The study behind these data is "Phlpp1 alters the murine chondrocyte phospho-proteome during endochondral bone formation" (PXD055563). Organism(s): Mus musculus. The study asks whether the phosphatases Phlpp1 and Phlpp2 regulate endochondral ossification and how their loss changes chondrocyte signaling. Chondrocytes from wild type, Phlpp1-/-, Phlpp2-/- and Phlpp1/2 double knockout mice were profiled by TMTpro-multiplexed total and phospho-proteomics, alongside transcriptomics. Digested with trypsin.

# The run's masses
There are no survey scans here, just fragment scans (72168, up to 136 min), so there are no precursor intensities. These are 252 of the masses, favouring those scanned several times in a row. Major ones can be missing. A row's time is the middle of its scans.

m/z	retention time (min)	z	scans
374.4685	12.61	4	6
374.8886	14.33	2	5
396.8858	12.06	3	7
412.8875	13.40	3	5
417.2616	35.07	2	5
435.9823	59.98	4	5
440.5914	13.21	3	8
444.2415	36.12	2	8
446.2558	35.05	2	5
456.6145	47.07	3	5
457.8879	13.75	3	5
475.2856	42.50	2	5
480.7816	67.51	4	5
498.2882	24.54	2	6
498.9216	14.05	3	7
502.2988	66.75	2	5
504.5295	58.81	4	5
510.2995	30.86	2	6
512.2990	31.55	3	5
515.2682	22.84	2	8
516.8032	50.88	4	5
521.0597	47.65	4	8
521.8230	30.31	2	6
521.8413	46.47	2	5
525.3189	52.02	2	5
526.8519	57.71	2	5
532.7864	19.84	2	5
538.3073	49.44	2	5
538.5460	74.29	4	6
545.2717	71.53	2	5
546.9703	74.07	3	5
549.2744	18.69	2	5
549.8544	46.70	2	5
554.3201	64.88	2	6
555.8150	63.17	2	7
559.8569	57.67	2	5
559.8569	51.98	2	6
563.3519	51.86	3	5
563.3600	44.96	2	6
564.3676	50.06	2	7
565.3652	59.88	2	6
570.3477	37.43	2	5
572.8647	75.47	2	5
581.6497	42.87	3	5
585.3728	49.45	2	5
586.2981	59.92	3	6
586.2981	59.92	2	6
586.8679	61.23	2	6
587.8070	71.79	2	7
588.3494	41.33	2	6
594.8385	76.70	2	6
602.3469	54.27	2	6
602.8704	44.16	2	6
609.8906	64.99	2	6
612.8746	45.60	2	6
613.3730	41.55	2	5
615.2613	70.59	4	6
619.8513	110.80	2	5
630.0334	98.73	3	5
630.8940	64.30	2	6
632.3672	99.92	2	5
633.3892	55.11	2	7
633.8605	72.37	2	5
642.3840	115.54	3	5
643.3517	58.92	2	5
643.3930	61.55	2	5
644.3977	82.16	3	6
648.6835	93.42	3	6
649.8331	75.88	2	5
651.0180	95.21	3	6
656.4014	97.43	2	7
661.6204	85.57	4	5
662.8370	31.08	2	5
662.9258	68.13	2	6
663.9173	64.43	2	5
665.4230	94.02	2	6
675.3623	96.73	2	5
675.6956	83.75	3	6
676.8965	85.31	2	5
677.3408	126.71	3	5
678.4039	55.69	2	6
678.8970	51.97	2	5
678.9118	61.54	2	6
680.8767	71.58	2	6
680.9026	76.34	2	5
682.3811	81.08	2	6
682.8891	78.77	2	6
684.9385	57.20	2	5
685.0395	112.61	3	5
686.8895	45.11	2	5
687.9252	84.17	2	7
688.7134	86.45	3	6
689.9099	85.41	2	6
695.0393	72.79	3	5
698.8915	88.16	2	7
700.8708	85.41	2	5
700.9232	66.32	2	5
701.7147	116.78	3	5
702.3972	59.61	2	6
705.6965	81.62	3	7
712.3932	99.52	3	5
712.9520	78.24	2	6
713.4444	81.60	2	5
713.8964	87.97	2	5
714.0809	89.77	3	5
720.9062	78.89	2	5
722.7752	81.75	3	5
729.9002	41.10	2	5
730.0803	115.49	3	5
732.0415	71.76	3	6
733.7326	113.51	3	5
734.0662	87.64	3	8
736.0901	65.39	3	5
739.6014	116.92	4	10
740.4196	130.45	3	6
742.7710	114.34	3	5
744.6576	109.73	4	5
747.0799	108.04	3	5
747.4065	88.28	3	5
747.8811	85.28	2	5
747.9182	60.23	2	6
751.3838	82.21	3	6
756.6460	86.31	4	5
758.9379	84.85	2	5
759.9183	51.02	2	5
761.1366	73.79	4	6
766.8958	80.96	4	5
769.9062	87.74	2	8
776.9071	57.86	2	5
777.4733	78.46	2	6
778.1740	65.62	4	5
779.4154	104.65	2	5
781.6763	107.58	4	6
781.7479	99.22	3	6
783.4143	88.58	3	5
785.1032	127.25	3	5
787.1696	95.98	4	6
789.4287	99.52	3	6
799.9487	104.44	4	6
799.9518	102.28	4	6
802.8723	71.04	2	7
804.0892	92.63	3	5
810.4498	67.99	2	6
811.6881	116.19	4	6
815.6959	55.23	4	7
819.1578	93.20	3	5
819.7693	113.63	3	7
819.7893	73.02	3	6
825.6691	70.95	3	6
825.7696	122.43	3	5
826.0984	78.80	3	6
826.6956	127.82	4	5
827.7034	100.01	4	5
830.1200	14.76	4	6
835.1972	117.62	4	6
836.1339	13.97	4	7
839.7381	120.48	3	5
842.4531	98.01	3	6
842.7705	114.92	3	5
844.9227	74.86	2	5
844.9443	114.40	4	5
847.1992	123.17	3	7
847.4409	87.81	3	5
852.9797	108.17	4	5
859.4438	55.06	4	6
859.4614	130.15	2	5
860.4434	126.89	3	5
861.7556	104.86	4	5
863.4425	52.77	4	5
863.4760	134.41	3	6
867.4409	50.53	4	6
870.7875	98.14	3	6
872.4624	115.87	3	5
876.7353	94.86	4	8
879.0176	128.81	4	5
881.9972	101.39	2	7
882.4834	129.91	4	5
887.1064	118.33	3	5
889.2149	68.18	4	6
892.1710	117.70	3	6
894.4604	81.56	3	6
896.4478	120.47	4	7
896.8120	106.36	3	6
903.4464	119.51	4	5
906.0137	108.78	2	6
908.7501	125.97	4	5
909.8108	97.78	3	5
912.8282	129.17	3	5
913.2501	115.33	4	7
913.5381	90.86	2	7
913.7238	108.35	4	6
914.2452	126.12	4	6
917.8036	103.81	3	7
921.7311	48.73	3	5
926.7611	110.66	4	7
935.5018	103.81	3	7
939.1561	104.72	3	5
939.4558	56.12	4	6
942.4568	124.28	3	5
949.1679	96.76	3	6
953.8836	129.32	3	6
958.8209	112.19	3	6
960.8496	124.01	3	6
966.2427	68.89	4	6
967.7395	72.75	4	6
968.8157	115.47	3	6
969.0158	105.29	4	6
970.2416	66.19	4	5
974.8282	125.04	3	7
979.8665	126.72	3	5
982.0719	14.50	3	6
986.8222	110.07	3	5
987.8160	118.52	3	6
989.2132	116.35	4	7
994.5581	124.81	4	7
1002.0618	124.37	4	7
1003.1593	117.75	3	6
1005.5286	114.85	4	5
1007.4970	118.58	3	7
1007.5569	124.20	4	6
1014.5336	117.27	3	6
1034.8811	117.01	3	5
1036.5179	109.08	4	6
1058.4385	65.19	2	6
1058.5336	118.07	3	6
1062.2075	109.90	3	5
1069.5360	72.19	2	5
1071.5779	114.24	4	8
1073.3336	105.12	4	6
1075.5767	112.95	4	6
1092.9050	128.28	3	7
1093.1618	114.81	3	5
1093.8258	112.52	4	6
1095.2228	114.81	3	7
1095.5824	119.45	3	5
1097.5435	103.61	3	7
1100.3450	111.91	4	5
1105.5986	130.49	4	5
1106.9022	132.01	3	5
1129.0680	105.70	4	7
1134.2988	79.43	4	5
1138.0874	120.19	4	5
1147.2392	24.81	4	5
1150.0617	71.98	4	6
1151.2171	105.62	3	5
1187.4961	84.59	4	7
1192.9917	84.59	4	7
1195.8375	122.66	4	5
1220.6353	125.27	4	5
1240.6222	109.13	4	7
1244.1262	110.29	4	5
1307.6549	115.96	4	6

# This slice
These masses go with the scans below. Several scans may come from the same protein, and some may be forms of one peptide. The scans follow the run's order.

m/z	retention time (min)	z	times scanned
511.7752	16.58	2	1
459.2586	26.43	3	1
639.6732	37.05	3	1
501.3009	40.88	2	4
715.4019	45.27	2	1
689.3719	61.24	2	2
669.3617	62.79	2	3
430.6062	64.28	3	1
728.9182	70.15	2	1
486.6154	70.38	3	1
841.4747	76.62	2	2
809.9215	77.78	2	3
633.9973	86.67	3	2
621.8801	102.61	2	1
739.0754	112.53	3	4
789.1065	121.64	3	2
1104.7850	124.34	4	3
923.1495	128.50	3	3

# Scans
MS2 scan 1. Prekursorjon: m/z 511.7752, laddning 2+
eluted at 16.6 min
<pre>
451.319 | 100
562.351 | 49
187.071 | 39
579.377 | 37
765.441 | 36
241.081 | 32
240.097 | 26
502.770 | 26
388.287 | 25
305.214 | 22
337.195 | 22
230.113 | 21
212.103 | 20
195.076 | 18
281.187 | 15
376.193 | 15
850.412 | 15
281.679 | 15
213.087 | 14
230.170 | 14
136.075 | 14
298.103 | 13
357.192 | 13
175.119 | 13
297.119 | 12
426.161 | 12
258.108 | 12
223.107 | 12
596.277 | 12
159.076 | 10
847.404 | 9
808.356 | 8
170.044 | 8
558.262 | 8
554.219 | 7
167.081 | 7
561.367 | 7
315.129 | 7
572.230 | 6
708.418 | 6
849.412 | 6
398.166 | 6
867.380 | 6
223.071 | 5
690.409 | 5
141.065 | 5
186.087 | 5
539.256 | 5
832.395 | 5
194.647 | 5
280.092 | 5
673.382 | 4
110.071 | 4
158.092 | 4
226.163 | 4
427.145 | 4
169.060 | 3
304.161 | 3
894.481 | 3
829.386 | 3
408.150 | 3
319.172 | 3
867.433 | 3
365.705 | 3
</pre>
Assignment: EGAGEQK[TMTpro] - 98%
Peak assignments: 159.08 [a2] | 169.06 [b2-H2O] | 186.09 [int. GAG] | 187.07 [b2] | 230.11 [a3] | 240.10 [b3-H2O] | 258.11 [b3] | 297.12 [b4-H2O] | 305.21 [whole tag] | 315.13 [b4] | 426.16 [b5-H2O] | 451.32 [y1] | 502.77 [prec-H2O²⁺] | 554.22 [b6-H2O] | 561.37 [y2-H2O] | 562.35 [y2-NH3] | 572.23 [b6] | 579.38 [y2] | 690.41 [y3-H2O] | 708.42 [y3] | 765.44 [y4]

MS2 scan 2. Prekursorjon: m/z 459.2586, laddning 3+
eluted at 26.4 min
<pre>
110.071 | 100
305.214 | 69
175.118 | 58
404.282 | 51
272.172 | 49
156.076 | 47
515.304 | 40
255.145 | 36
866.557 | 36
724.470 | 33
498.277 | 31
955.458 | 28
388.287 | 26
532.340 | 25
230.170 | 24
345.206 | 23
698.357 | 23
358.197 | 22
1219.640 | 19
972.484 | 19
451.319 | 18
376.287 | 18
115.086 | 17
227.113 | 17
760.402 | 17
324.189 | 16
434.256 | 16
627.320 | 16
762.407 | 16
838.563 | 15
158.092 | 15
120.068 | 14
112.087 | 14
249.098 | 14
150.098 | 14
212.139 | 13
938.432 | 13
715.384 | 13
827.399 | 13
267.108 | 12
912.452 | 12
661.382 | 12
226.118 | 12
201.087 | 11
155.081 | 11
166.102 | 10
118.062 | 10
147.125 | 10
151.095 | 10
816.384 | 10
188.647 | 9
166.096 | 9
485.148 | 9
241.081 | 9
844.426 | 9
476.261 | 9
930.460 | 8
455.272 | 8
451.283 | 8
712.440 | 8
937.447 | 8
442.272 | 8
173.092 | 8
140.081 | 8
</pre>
Assignment: [TMTpro]-VQEAESRPR - 99%
Peak assignments: 112.09 [imm(R-NH3)] | 158.09 [y1-NH3] | 175.12 [y1] | 255.15 [y2-NH3] | 272.17 [y2] | 305.21 [whole tag] | 358.20 [y6²⁺] | 376.29 [a1] | 404.28 [b1] | 498.28 [y4-NH3] | 515.30 [y4] | 532.34 [b2] | 627.32 [y5-NH3] | 661.38 [b3] | 698.36 [y6-NH3] | 715.38 [y6] | 827.40 [y7-NH3] | 844.43 [y7] | 955.46 [y8-NH3] | 972.48 [y8]

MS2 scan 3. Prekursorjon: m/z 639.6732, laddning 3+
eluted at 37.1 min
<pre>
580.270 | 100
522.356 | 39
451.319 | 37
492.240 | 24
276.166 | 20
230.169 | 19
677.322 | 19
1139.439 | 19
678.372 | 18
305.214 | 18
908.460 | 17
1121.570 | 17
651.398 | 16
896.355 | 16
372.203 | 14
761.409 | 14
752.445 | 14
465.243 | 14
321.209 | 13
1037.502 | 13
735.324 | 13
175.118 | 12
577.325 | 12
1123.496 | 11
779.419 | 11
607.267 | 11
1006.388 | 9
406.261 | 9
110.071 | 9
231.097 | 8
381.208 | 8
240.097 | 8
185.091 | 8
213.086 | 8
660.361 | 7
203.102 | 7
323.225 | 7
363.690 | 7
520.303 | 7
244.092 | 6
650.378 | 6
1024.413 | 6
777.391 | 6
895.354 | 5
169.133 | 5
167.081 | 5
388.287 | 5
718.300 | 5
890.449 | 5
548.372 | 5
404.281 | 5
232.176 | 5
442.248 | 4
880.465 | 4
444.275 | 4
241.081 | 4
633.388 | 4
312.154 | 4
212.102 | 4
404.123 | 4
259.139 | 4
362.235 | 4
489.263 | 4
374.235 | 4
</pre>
Assignment: [TMTpro]-TNGTTEEQTEAK[TMTpro] - 99%
Peak assignments: 305.21 [whole tag] | 406.26 [b1] | 451.32 [y1] | 520.30 [b2] | 522.36 [y2] | 577.33 [b3] | 633.39 [y3-H2O] | 650.38 [a4] | 651.40 [y3] | 660.36 [b4-H2O] | 678.37 [b4] | 752.45 [y4] | 761.41 [b5-H2O] | 779.42 [b5] | 880.47 [a6] | 890.45 [b6-H2O] | 908.46 [b6] | 1037.50 [b7] | 1121.57 [y7-NH3]

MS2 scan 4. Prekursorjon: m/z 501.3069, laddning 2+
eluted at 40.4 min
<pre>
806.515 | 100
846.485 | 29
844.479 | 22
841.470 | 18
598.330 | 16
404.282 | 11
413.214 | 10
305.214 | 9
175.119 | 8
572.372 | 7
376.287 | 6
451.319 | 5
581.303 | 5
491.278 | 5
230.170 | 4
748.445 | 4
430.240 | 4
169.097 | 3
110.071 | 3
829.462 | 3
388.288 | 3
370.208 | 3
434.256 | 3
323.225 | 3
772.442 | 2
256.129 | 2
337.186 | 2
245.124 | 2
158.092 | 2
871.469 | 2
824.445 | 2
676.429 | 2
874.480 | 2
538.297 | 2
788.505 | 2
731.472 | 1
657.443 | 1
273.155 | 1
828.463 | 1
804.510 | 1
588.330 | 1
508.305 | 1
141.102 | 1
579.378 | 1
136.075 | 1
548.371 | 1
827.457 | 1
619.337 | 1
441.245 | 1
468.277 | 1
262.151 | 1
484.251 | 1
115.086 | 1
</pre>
Assignment: [TMTpro]-VPAPASR - 90%
Peak assignments: 158.09 [y1-NH3] | 175.12 [y1] | 245.12 [y2-NH3] | 256.13 [int. PAS] | 262.15 [y2] | 305.21 [whole tag] | 337.19 [int. PAPA] | 376.29 [a1] | 404.28 [b1] | 413.21 [y4-NH3] | 430.24 [y4] | 484.25 [y5-NH3] | 572.37 [b3] | 581.30 [y6-NH3] | 598.33 [y6]

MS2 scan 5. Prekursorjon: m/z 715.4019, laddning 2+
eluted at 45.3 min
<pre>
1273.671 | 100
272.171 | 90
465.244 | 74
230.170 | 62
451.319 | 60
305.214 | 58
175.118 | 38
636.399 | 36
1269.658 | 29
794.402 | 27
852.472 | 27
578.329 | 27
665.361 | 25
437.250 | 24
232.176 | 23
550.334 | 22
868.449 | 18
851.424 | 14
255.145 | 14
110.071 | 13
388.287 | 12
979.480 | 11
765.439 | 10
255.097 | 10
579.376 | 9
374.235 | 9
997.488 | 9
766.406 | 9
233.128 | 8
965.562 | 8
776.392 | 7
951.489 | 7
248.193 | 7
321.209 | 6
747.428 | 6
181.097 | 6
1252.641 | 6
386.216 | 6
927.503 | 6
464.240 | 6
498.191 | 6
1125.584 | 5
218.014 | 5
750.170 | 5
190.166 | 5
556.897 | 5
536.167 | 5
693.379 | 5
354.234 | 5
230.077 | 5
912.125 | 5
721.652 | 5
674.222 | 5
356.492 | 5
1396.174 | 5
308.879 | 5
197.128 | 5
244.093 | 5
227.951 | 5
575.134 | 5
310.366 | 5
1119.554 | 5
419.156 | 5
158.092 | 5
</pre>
Assignment: [TMTpro]-C[Carbamidomethyl]ISEGQK[TMTpro] - 99%
Peak assignments: 305.21 [whole tag] | 437.25 [a1] | 451.32 [y1] | 465.24 [b1] | 550.33 [a2] | 578.33 [b2] | 579.38 [y2] | 636.40 [y3] | 665.36 [b3] | 747.43 [y4-H2O] | 765.44 [y4] | 766.41 [a4] | 776.39 [b4-H2O] | 794.40 [b4] | 851.42 [b5] | 852.47 [y5] | 951.49 [a6] | 965.56 [y6] | 979.48 [b6]

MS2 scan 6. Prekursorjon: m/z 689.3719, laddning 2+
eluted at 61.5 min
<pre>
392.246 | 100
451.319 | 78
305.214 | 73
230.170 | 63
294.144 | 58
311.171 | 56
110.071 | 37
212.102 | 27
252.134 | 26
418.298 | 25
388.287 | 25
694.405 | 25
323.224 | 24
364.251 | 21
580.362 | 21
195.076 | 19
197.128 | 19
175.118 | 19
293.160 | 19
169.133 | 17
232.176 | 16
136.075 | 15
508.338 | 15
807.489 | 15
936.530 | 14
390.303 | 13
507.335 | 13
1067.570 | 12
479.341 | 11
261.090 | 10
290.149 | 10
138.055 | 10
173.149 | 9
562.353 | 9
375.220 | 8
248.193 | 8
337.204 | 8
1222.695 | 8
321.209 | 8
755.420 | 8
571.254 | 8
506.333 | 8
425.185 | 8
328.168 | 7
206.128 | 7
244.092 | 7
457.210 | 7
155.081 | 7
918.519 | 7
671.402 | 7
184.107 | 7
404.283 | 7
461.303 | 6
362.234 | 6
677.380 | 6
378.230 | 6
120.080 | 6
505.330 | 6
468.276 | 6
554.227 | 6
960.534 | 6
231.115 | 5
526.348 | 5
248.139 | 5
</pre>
Assignment: NPVMELNEK[TMTpro] - 99%
Peak assignments: 184.11 [a2] | 195.08 [b2-NH3] | 212.10 [b2] | 293.16 [b3-H2O] | 294.14 [b3-NH3] | 305.21 [whole tag] | 311.17 [b3] | 328.17 [int. PVM] | 425.19 [b4-NH3] | 451.32 [y1] | 457.21 [int. PVME] | 554.23 [b5-NH3] | 562.35 [y2-H2O] | 571.25 [b5] | 580.36 [y2] | 677.38 [y3-NH3] | 694.41 [y3] | 807.49 [y4] | 918.52 [y5-H2O] | 936.53 [y5] | 1067.57 [y6]

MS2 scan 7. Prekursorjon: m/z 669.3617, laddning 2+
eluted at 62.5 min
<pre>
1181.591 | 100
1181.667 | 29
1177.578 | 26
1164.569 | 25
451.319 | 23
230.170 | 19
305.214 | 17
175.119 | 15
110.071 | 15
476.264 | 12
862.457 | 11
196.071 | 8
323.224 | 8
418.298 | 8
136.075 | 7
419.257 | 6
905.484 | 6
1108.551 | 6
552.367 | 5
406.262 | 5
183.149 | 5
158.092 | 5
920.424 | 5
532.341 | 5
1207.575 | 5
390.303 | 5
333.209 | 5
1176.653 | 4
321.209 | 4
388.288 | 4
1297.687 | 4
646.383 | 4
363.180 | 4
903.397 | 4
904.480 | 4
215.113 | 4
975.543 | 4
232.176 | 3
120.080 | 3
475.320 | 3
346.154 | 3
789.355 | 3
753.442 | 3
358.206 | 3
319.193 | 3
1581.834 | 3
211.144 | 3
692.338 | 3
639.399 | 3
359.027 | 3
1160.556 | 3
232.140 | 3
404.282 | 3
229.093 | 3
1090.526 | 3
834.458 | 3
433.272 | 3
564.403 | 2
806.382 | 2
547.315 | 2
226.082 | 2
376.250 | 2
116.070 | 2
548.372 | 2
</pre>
Assignment: [TMTpro]-LNNSELMGR - 99%
Peak assignments: 158.09 [y1-NH3] | 175.12 [y1] | 215.11 [y2-NH3] | 232.14 [y2] | 305.21 [whole tag] | 346.15 [y3-NH3] | 363.18 [y3] | 390.30 [a1] | 418.30 [b1] | 476.26 [y4] | 532.34 [b2] | 646.38 [b3] | 692.34 [y6] | 789.36 [y7-NH3] | 806.38 [y7] | 834.46 [a5] | 862.46 [b5] | 903.40 [y8-NH3] | 920.42 [y8] | 975.54 [b6]

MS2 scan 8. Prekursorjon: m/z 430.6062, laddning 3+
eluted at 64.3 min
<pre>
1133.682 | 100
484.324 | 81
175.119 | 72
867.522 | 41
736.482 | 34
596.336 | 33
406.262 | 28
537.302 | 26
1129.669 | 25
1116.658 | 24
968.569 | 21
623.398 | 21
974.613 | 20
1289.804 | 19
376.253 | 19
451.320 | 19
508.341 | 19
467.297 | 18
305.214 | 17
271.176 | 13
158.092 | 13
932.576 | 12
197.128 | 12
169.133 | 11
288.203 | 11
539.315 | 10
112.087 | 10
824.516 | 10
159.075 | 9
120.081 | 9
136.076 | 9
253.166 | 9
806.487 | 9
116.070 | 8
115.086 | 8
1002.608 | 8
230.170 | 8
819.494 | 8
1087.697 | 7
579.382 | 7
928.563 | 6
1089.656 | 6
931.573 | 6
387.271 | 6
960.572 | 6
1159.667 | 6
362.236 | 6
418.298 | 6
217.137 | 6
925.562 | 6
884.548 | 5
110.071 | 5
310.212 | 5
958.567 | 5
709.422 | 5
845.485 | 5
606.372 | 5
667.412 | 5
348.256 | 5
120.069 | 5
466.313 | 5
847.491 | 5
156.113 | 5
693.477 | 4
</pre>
Assignment: [TMTpro]-TMLRPVLR - 99%
Peak assignments: 112.09 [imm(R-NH3)] | 158.09 [y1-NH3] | 169.13 [int. PV-CO] | 175.12 [y1] | 197.13 [int. PV] | 271.18 [y2-NH3] | 288.20 [y2] | 305.21 [whole tag] | 310.21 [int. PVL] | 387.27 [y3] | 406.26 [b1] | 466.31 [y4-H2O] | 467.30 [y4-NH3] | 484.32 [y4] | 537.30 [b2] | 623.40 [y5-NH3] | 736.48 [y6-NH3] | 806.49 [b4] | 867.52 [y7-NH3] | 884.55 [y7] | 974.61 [a6] | 1002.61 [b6] | 1289.80 [prec]

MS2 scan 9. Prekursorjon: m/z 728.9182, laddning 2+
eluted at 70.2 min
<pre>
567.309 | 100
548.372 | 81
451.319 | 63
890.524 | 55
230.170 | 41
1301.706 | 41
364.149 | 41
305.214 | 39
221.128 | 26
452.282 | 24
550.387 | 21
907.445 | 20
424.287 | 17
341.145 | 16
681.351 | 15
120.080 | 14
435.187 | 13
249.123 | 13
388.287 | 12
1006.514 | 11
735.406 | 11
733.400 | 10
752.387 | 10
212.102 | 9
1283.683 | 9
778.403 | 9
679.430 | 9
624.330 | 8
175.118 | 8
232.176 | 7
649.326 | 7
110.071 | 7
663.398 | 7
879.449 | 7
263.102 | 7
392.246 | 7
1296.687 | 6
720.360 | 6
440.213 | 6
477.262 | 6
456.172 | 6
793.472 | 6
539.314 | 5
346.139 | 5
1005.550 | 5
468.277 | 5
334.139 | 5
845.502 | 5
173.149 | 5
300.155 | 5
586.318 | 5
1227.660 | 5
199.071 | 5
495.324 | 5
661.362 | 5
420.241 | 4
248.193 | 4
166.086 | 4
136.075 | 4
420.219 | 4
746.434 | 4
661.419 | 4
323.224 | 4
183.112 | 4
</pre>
Assignment: [TMTpro]-FDPNEVK[TMTpro] - 99%
Peak assignments: 120.08 [imm(F)] | 305.21 [whole tag] | 341.15 [int. PNE] | 424.29 [a1] | 440.21 [int. PNEV] | 451.32 [y1] | 452.28 [b1] | 456.17 [int. DPNE] | 539.31 [a2] | 550.39 [y2] | 567.31 [b2] | 661.42 [y3-H2O] | 679.43 [y3] | 778.40 [b4] | 793.47 [y4] | 879.45 [a5] | 890.52 [y5] | 907.45 [b5] | 1005.55 [y6] | 1006.51 [b6]

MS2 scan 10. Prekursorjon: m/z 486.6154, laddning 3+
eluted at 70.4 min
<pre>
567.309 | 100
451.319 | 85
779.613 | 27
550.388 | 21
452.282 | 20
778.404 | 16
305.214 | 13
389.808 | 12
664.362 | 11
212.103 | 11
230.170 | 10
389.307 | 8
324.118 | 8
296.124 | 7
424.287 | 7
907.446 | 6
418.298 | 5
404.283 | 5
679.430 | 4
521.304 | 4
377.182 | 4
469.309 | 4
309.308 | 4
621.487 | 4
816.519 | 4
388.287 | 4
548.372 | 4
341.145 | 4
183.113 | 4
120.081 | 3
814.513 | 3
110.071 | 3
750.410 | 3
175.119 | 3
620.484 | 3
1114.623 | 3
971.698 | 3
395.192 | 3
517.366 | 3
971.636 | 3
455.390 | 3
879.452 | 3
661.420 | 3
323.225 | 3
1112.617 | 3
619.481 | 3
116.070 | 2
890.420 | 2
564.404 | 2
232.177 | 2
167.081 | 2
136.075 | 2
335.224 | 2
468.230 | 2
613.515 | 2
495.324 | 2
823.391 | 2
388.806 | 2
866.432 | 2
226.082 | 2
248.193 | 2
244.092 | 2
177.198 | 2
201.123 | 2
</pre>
Assignment: [TMTpro]-FDPNEVK[TMTpro] via the M+1 peak - 99%
Peak assignments: 120.08 [imm(F)] | 212.10 [int. PN] | 226.08 [int. NE-H2O] | 244.09 [int. NE] | 305.21 [whole tag] | 341.15 [int. PNE] | 424.29 [a1] | 451.32 [y1] | 452.28 [b1] | 550.39 [y2] | 567.31 [b2] | 661.42 [y3-H2O] | 664.36 [b3] | 679.43 [y3] | 750.41 [a4] | 778.40 [b4] | 879.45 [a5] | 890.42 [b5-NH3] | 907.45 [b5]

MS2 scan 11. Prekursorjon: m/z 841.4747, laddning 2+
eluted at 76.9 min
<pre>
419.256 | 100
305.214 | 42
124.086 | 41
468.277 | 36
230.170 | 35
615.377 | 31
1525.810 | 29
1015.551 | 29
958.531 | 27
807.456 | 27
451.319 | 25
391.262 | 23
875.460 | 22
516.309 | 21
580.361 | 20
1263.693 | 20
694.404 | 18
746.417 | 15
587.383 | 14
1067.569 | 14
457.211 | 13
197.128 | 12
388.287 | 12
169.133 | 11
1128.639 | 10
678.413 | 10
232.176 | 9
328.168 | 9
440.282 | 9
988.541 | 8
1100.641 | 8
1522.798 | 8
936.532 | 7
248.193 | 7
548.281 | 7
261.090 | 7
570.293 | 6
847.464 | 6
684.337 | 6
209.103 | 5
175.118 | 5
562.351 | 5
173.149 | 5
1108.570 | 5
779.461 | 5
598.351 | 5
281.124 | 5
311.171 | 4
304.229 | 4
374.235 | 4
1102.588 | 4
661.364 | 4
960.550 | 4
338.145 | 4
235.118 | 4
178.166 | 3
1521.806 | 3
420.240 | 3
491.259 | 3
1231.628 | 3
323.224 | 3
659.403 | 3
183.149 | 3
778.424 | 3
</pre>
Relative to scan 6, this peptide measures about 304.21 Da heavier. Shared peaks include that scan's y1, y2, y3, y5 and y6. Moved by the same mass: that scan's b2 to 516.31, b3 to 615.38, b5 to 875.46.
Assignment: [TMTpro]-NPVMELNEK[TMTpro] - 99%
Peak assignments: 169.13 [int. PV-CO] | 197.13 [int. PV] | 261.09 [int. ME] | 305.21 [whole tag] | 328.17 [int. PVM] | 391.26 [a1] | 419.26 [b1] | 451.32 [y1] | 457.21 [int. PVME] | 516.31 [b2] | 562.35 [y2-H2O] | 570.29 [int. PVMEL] | 580.36 [y2] | 587.38 [a3] | 598.35 [b3-NH3] | 615.38 [b3] | 684.34 [int. PVMELN] | 694.40 [y3] | 746.42 [b4] | 847.46 [a5] | 875.46 [b5] | 936.53 [y5] | 960.55 [a6] | 988.54 [b6] | 1067.57 [y6] | 1102.59 [b7] | 1231.63 [b8] | 1263.69 [y8]

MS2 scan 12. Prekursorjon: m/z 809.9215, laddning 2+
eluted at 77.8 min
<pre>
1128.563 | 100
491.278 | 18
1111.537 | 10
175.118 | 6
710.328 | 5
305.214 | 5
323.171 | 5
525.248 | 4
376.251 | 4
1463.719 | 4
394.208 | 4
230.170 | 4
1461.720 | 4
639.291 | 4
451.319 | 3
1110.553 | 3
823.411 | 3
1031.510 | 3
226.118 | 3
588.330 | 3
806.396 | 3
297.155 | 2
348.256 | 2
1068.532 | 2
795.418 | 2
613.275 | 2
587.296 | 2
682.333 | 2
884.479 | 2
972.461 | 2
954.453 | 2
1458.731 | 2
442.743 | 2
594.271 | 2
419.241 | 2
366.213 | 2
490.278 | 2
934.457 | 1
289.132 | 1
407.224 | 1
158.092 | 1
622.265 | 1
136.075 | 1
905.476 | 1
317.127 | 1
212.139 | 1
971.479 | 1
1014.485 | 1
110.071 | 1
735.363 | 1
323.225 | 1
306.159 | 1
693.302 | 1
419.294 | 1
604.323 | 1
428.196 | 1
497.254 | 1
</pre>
Assignment: [TMTpro]-ADPPQAMNALMR - 99%
Peak assignments: 158.09 [y1-NH3] | 175.12 [y1] | 226.12 [int. PQ] | 289.13 [y2-NH3] | 297.16 [int. PQA] | 305.21 [whole tag] | 306.16 [y2] | 317.13 [int. AMN] | 323.17 [int. PPQ] | 348.26 [a1] | 376.25 [b1] | 394.21 [int. PPQA] | 419.24 [y3] | 428.20 [int. PQAM] | 490.28 [y4] | 491.28 [b2] | 525.25 [int. PPQAM] | 587.30 [y5-NH3] | 588.33 [b3] | 604.32 [y5] | 613.28 [int. PQAMNA] | 639.29 [int. PPQAMN] | 735.36 [y6] | 806.40 [y7] | 884.48 [b6] | 934.46 [y8] | 1014.49 [y9-NH3] | 1031.51 [y9] | 1128.56 [y10]

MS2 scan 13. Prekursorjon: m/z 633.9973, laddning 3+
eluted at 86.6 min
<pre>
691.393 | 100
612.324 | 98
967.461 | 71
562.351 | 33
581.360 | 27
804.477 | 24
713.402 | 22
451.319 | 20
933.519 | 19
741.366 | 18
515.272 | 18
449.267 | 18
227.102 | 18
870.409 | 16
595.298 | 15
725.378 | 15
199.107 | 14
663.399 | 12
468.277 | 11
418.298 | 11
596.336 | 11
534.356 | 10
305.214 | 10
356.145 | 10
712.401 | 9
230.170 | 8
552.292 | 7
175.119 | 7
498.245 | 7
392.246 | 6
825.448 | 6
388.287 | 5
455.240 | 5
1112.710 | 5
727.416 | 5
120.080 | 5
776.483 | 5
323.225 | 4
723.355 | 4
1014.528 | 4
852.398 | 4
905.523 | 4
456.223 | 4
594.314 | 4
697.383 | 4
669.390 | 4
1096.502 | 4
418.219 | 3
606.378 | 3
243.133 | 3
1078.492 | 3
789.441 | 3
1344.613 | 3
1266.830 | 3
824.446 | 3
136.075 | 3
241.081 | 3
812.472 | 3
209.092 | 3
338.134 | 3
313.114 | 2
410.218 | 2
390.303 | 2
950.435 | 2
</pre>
Assignment: [TMTpro]-SGLELEPEEPPGWR - 99%
Peak assignments: 175.12 [y1] | 199.11 [int. EP-CO] | 209.09 [int. EP-H2O] | 227.10 [int. EP] | 243.13 [int. LE] | 305.21 [whole tag] | 338.13 [int. EPE-H2O] | 356.15 [int. EPE] | 392.25 [b1] | 418.22 [y3] | 449.27 [b2] | 498.25 [y4-NH3] | 515.27 [y4] | 534.36 [a3] | 562.35 [b3] | 595.30 [y5-NH3] | 612.32 [y5] | 663.40 [a4] | 691.39 [b4] | 723.36 [y6-H2O] | 741.37 [y6] | 776.48 [a5] | 804.48 [b5] | 852.40 [y7-H2O] | 870.41 [y7] | 905.52 [a6] | 933.52 [b6] | 950.44 [y8-NH3] | 967.46 [y8] | 1078.49 [y9-H2O] | 1096.50 [y9]

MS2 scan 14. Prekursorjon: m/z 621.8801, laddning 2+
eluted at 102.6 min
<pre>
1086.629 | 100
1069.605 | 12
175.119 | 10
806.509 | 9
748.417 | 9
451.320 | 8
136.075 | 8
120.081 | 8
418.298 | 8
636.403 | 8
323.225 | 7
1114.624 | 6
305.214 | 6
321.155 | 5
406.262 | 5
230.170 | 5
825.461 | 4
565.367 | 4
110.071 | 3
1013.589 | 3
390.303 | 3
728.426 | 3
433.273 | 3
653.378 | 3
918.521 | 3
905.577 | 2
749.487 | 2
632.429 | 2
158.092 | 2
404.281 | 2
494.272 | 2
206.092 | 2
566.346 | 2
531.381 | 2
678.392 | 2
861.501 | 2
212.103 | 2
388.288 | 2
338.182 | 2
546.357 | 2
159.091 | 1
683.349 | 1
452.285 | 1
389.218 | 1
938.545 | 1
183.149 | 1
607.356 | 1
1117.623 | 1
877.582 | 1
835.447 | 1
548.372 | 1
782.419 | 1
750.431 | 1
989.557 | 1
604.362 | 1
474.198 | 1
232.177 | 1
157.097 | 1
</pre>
Assignment: [TMTpro]-LFALGVYR - 99%
Peak assignments: 120.08 [imm(F)] | 136.08 [imm(Y)] | 158.09 [y1-NH3] | 175.12 [y1] | 305.21 [whole tag] | 321.16 [y2-NH3] | 338.18 [y2] | 389.22 [int. FALG] | 390.30 [a1] | 418.30 [b1] | 494.27 [y4] | 565.37 [b2] | 607.36 [y5] | 636.40 [b3] | 678.39 [y6] | 749.49 [b4] | 806.51 [b5] | 825.46 [y7] | 877.58 [a6] | 905.58 [b6]

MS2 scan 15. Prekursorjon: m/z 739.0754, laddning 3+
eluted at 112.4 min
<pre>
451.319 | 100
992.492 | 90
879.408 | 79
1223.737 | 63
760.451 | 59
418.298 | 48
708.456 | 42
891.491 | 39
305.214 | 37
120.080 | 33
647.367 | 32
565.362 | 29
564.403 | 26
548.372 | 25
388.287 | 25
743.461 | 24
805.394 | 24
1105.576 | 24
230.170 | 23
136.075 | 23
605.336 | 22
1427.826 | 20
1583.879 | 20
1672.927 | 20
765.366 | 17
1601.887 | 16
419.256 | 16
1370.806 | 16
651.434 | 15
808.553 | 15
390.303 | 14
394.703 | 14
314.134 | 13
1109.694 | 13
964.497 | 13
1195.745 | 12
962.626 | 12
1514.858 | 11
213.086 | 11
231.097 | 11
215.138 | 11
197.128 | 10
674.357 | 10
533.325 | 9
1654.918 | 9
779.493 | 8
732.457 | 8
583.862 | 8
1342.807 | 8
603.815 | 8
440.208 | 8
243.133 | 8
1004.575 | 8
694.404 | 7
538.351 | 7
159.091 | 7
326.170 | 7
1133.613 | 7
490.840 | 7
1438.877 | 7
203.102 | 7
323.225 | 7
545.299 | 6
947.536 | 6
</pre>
Assignment: [TMTpro]-NWC[Carbamidomethyl]NLITETAGSLK[TMTpro] - 99%
Peak assignments: 159.09 [imm(W)] | 305.21 [whole tag] | 419.26 [b1] | 451.32 [y1] | 564.40 [y2] | 605.34 [b2] | 651.43 [y3] | 708.46 [y4] | 765.37 [b3] | 779.49 [y5] | 879.41 [b4] | 964.50 [a5] | 992.49 [b5] | 1105.58 [b6]

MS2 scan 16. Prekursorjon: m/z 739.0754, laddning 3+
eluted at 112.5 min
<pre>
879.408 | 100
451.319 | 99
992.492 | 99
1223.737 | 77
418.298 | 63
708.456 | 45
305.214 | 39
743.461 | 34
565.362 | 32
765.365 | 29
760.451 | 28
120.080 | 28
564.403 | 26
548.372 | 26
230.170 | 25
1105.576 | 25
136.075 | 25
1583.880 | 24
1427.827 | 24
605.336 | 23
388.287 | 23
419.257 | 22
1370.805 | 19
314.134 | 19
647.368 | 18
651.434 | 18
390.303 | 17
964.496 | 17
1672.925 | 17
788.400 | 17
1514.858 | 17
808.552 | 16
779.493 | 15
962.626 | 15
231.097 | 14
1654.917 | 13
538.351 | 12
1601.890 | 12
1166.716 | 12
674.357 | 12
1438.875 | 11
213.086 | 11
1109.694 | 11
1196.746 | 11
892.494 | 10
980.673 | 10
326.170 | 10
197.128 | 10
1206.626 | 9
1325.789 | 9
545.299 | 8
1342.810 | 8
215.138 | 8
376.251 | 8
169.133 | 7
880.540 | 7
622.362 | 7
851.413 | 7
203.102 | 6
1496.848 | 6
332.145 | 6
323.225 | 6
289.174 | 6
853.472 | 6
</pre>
The same precursor as scan 15 and at about the same time. Recurring here: that scan's b4, b5, b6, y1, y2, y3, y4 and y5.
Assignment: [TMTpro]-NWC[Carbamidomethyl]NLITETAGSLK[TMTpro] - 99%
Peak assignments: 197.13 [int. IT-H2O] | 203.10 [int. TE-CO] | 213.09 [int. TE-H2O] | 215.14 [int. IT] | 231.10 [int. TE] | 305.21 [whole tag] | 314.13 [int. TET-H2O] | 332.15 [int. TET] | 419.26 [b1] | 451.32 [y1] | 564.40 [y2] | 605.34 [b2] | 651.43 [y3] | 708.46 [y4] | 765.37 [b3] | 779.49 [y5] | 851.41 [a4] | 879.41 [b4] | 880.54 [y6] | 964.50 [a5] | 992.49 [b5] | 1105.58 [b6] | 1206.63 [b7]

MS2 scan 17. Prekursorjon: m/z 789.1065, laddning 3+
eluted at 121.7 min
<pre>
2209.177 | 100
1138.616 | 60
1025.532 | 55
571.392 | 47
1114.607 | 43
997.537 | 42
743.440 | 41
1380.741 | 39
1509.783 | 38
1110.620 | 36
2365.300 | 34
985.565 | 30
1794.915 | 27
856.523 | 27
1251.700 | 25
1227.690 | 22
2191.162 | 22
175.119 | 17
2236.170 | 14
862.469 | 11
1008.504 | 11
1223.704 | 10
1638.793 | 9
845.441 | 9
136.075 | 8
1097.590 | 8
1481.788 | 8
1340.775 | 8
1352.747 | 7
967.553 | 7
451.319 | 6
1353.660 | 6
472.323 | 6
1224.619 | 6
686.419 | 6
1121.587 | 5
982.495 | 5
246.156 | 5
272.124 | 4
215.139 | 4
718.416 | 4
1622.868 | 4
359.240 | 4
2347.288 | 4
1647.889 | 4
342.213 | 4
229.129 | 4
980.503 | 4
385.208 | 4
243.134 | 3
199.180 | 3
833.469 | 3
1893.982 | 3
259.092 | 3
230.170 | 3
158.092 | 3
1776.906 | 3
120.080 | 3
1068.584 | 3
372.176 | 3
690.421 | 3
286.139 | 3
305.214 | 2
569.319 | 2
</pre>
Assignment: [TMTpro]-RQESGYLIEEIGDVLLAR - 99%
Peak assignments: 136.08 [imm(Y)] | 158.09 [y1-NH3] | 175.12 [y1] | 215.14 [int. IE-CO] | 229.13 [y2-NH3] | 243.13 [int. IE] | 246.16 [y2] | 259.09 [int. EE] | 272.12 [int. GDV] | 286.14 [int. IGD] | 305.21 [whole tag] | 342.21 [y3-NH3] | 359.24 [y3] | 372.18 [int. IEE] | 385.21 [int. IGDV] | 472.32 [y4] | 571.39 [y5] | 686.42 [y6] | 690.42 [a3] | 718.42 [b3] | 743.44 [y7] | 845.44 [b5-NH3] | 856.52 [y8] | 862.47 [b5] | 967.55 [y9-H2O] | 985.57 [y9] | 997.54 [a6] | 1008.50 [b6-NH3] | 1025.53 [b6] | 1097.59 [y10-NH3] | 1110.62 [a7] | 1114.61 [y10] | 1121.59 [b7-NH3] | 1138.62 [b7] | 1223.70 [a8] | 1227.69 [y11] | 1251.70 [b8] | 1340.78 [y12] | 1352.75 [a9] | 1380.74 [b9] | 1481.79 [a10] | 1509.78 [b10] | 1622.87 [b11] | 1647.89 [y15] | 1794.92 [b13] | 1893.98 [b14] | 2365.30 [prec]

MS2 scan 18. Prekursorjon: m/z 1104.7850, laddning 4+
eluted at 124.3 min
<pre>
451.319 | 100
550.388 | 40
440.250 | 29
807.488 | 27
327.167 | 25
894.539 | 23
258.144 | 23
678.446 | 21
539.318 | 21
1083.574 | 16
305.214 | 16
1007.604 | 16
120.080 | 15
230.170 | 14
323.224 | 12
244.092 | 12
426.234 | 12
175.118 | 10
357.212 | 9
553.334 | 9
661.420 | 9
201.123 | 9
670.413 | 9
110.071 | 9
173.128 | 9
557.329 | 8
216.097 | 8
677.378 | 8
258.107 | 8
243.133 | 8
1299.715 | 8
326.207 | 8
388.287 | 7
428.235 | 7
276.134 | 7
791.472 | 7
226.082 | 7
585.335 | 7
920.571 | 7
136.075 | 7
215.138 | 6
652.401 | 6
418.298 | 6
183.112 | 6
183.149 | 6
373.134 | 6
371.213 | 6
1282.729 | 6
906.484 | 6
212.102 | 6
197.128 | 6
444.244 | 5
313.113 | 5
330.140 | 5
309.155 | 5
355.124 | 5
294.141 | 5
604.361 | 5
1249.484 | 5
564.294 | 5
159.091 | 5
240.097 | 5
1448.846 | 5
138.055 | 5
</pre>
Assignment: SGLVSIIIGAEDEDFENELEANSEDQNSQFQSLEQVK[TMTpro] - 90%
Peak assignments: 120.08 [imm(F)] | 173.13 [int. SI-CO] | 183.11 [int. SI-H2O] | 201.12 [int. SI] | 215.14 [int. EL-CO] | 216.10 [int. SQ] | 226.08 [int. EN-H2O] | 240.10 [int. EQ-H2O] | 243.13 [int. EL] | 244.09 [int. EN] | 258.11 [int. EQ] | 258.14 [b3] | 276.13 [int. QF] | 305.21 [whole tag] | 330.14 [int. QNS] | 355.12 [int. ENE-H2O] | 357.21 [b4] | 373.13 [int. ENE] | 426.23 [b5-H2O] | 444.24 [b5] | 451.32 [y1] | 539.32 [b6-H2O] | 550.39 [y2] | 557.33 [b6] | 652.40 [b7-H2O] | 661.42 [y3-NH3] | 670.41 [b7] | 678.45 [y3] | 807.49 [y4] | 920.57 [y5] | 1007.60 [y6] | 1282.73 [y8]

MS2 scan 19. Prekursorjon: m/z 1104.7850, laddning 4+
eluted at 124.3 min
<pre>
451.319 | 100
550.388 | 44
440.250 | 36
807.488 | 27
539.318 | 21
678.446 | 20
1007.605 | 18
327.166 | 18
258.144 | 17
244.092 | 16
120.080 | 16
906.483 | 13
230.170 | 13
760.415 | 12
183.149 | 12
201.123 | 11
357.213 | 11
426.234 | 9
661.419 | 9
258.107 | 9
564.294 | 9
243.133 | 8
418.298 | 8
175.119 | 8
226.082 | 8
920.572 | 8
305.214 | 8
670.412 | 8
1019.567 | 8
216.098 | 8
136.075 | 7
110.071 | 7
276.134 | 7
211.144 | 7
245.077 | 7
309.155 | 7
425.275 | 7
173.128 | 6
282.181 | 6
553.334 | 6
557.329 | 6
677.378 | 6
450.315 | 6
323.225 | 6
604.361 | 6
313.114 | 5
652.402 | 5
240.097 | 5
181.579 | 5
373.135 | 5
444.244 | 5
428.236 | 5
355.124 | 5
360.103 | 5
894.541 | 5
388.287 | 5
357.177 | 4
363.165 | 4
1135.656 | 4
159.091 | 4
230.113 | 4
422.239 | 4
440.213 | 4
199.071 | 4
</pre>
Same precursor as scan 18 and at about the same time. The peaks in common include scan 18's b6, b7, y1, y2, y3, y4, y5 and y6.
Assignment: SGLVSIIIGAEDEDFENELEANSEDQNSQFQSLEQVK[TMTpro] - 90%
Peak assignments: 120.08 [imm(F)] | 173.13 [int. SI-CO] | 201.12 [int. SI] | 216.10 [int. SQ] | 226.08 [int. EN-H2O] | 230.11 [int. EQ-CO] | 240.10 [int. EQ-H2O] | 243.13 [int. EL] | 244.09 [int. EN] | 245.08 [int. ED] | 258.11 [int. EQ] | 258.14 [b3] | 276.13 [int. QF] | 305.21 [whole tag] | 355.12 [int. ENE-H2O] | 357.18 [int. NEL] | 357.21 [b4] | 360.10 [int. DED] | 363.17 [int. SQF] | 373.14 [int. ENE] | 426.23 [b5-H2O] | 444.24 [b5] | 451.32 [y1] | 539.32 [b6-H2O] | 550.39 [y2] | 557.33 [b6] | 652.40 [b7-H2O] | 661.42 [y3-NH3] | 670.41 [b7] | 678.45 [y3] | 807.49 [y4] | 920.57 [y5] | 1007.61 [y6] | 1135.66 [y7]

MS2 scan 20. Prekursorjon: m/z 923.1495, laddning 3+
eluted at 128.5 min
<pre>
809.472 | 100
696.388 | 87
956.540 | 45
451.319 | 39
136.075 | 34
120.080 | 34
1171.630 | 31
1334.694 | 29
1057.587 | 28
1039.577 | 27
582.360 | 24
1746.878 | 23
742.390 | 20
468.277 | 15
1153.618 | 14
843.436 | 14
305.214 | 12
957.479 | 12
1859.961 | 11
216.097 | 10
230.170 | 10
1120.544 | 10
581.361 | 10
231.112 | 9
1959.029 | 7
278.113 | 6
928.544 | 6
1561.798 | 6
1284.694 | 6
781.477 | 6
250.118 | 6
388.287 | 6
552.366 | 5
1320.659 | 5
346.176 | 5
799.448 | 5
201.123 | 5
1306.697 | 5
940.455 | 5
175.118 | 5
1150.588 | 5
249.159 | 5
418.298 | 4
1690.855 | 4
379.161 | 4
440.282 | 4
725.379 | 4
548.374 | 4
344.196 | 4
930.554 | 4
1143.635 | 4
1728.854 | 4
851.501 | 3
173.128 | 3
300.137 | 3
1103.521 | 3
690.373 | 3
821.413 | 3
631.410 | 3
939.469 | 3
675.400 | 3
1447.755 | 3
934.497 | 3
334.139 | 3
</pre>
Assignment: [TMTpro]-YLDLFTNYISLYNTC[Carbamidomethyl]MK[TMTpro] - 99%
Peak assignments: 120.08 [imm(F)] | 136.08 [imm(Y)] | 173.13 [int. IS-CO] | 201.12 [int. IS] | 216.10 [int. TN] | 250.12 [int. NY-CO] | 278.11 [int. NY] | 305.21 [whole tag] | 379.16 [int. TNY] | 440.28 [a1] | 451.32 [y1] | 468.28 [b1] | 581.36 [b2] | 582.36 [y2] | 696.39 [b3] | 742.39 [y3] | 781.48 [a4] | 809.47 [b4] | 843.44 [y4] | 928.54 [a5] | 939.47 [y5-H2O] | 940.46 [y5-NH3] | 956.54 [b5] | 957.48 [y5] | 1039.58 [b6-H2O] | 1057.59 [b6] | 1103.52 [y6-NH3] | 1120.54 [y6] | 1143.64 [a7] | 1150.59 [y16²⁺] | 1153.62 [b7-H2O] | 1171.63 [b7] | 1306.70 [a8] | 1320.66 [y8] | 1334.69 [b8]

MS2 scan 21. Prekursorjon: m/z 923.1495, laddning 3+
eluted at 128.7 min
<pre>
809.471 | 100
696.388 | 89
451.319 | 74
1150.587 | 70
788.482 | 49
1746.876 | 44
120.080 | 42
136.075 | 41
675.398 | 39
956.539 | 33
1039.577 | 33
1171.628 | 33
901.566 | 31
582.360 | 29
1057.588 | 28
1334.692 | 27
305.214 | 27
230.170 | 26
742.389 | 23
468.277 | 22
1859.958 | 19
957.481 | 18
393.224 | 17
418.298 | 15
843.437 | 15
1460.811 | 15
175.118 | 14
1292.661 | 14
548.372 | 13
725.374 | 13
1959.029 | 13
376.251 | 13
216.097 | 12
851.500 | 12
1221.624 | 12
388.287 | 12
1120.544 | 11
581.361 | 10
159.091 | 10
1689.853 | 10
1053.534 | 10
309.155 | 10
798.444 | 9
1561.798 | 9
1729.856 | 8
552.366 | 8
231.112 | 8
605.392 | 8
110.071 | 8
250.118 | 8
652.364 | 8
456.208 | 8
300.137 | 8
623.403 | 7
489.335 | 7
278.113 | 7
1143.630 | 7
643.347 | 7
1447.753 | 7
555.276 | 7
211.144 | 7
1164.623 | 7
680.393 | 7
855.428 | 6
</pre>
The same precursor as scan 20 and at about the same time. Recurring here: scan 20's b8, y1, y2, y3, y4, y5, y6 and y16²⁺.
Assignment: [TMTpro]-YLDLFTNYISLYNTC[Carbamidomethyl]MK[TMTpro] - 99%
Peak assignments: 120.08 [imm(F)] | 136.08 [imm(Y)] | 216.10 [int. TN] | 250.12 [int. NY-CO] | 278.11 [int. NY] | 305.21 [whole tag] | 451.32 [y1] | 468.28 [b1] | 581.36 [b2] | 582.36 [y2] | 696.39 [b3] | 742.39 [y3] | 809.47 [b4] | 843.44 [y4] | 956.54 [b5] | 957.48 [y5] | 1039.58 [b6-H2O] | 1057.59 [b6] | 1120.54 [y6] | 1143.63 [a7] | 1150.59 [y16²⁺] | 1171.63 [b7] | 1334.69 [b8]

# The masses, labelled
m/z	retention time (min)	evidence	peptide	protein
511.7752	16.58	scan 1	EGAGEQK[TMTpro]	Ilf3
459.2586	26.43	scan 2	[TMTpro]-VQEAESRPR	Arhgef1
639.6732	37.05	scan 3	[TMTpro]-TNGTTEEQTEAK[TMTpro]	Lyar
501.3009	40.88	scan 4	[TMTpro]-VPAPASR	Arhgef1
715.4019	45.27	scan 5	[TMTpro]-C[Carbamidomethyl]ISEGQK[TMTpro]	Lyar
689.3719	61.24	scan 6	NPVMELNEK[TMTpro]	Ilf3 (or a close relative)
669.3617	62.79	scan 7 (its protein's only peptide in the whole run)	[TMTpro]-LNNSELMGR	Rbm34 (rests on one peptide)
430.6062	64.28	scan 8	[TMTpro]-TMLRPVLR	Arhgef1
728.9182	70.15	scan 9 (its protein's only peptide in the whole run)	[TMTpro]-FDPNEVK[TMTpro]	Rpl12 (rests on one peptide)
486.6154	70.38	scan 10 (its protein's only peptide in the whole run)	[TMTpro]-FDPNEVK[TMTpro] via the M+1 peak	Rpl12 (rests on one peptide)
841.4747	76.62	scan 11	[TMTpro]-NPVMELNEK[TMTpro]	Ilf3 (or a close relative)
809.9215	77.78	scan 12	[TMTpro]-ADPPQAMNALMR	Ilf3
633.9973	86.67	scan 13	[TMTpro]-SGLELEPEEPPGWR	Arhgef1
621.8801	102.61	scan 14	[TMTpro]-LFALGVYR	Kdelr1
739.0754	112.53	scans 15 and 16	[TMTpro]-NWC[Carbamidomethyl]NLITETAGSLK[TMTpro]	Arhgef1
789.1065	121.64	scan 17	[TMTpro]-RQESGYLIEEIGDVLLAR	Arhgef1
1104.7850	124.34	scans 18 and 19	SGLVSIIIGAEDEDFENELEANSEDQNSQFQSLEQVK[TMTpro]	Arhgef1
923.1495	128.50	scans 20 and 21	[TMTpro]-YLDLFTNYISLYNTC[Carbamidomethyl]MK[TMTpro]	Kdelr1

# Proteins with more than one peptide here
- Scans 1, 6, 11 and 12: 3 peptides of Interleukin enhancer-binding factor 3 (Ilf3, Q9Z1X4). These scans cover residues 75-81, 397-408 and 527-535 of its 898 residues. 1 of the peptides could also come from a close relative.
- Scans 2, 4, 8, 13, 15, 16, 17, 18 and 19: 7 peptides of Rho guanine nucleotide exchange factor 1 (Arhgef1, Q61210). These scans cover residues 15-51, 385-398, 481-498, 539-547, 701-708 and 749-769 of its 920 residues.
- Scans 3 and 5: 2 peptides of Cell growth-regulating nucleolar protein (Lyar, Q08288). These scans cover residues 51-57 and 171-182 of its 388 residues.
- Scans 14, 20 and 21: 2 peptides of ER lumen protein-retaining receptor 1 (Kdelr1, Q99JH8). These scans cover residues 48-64 and 152-159 of its 212 residues.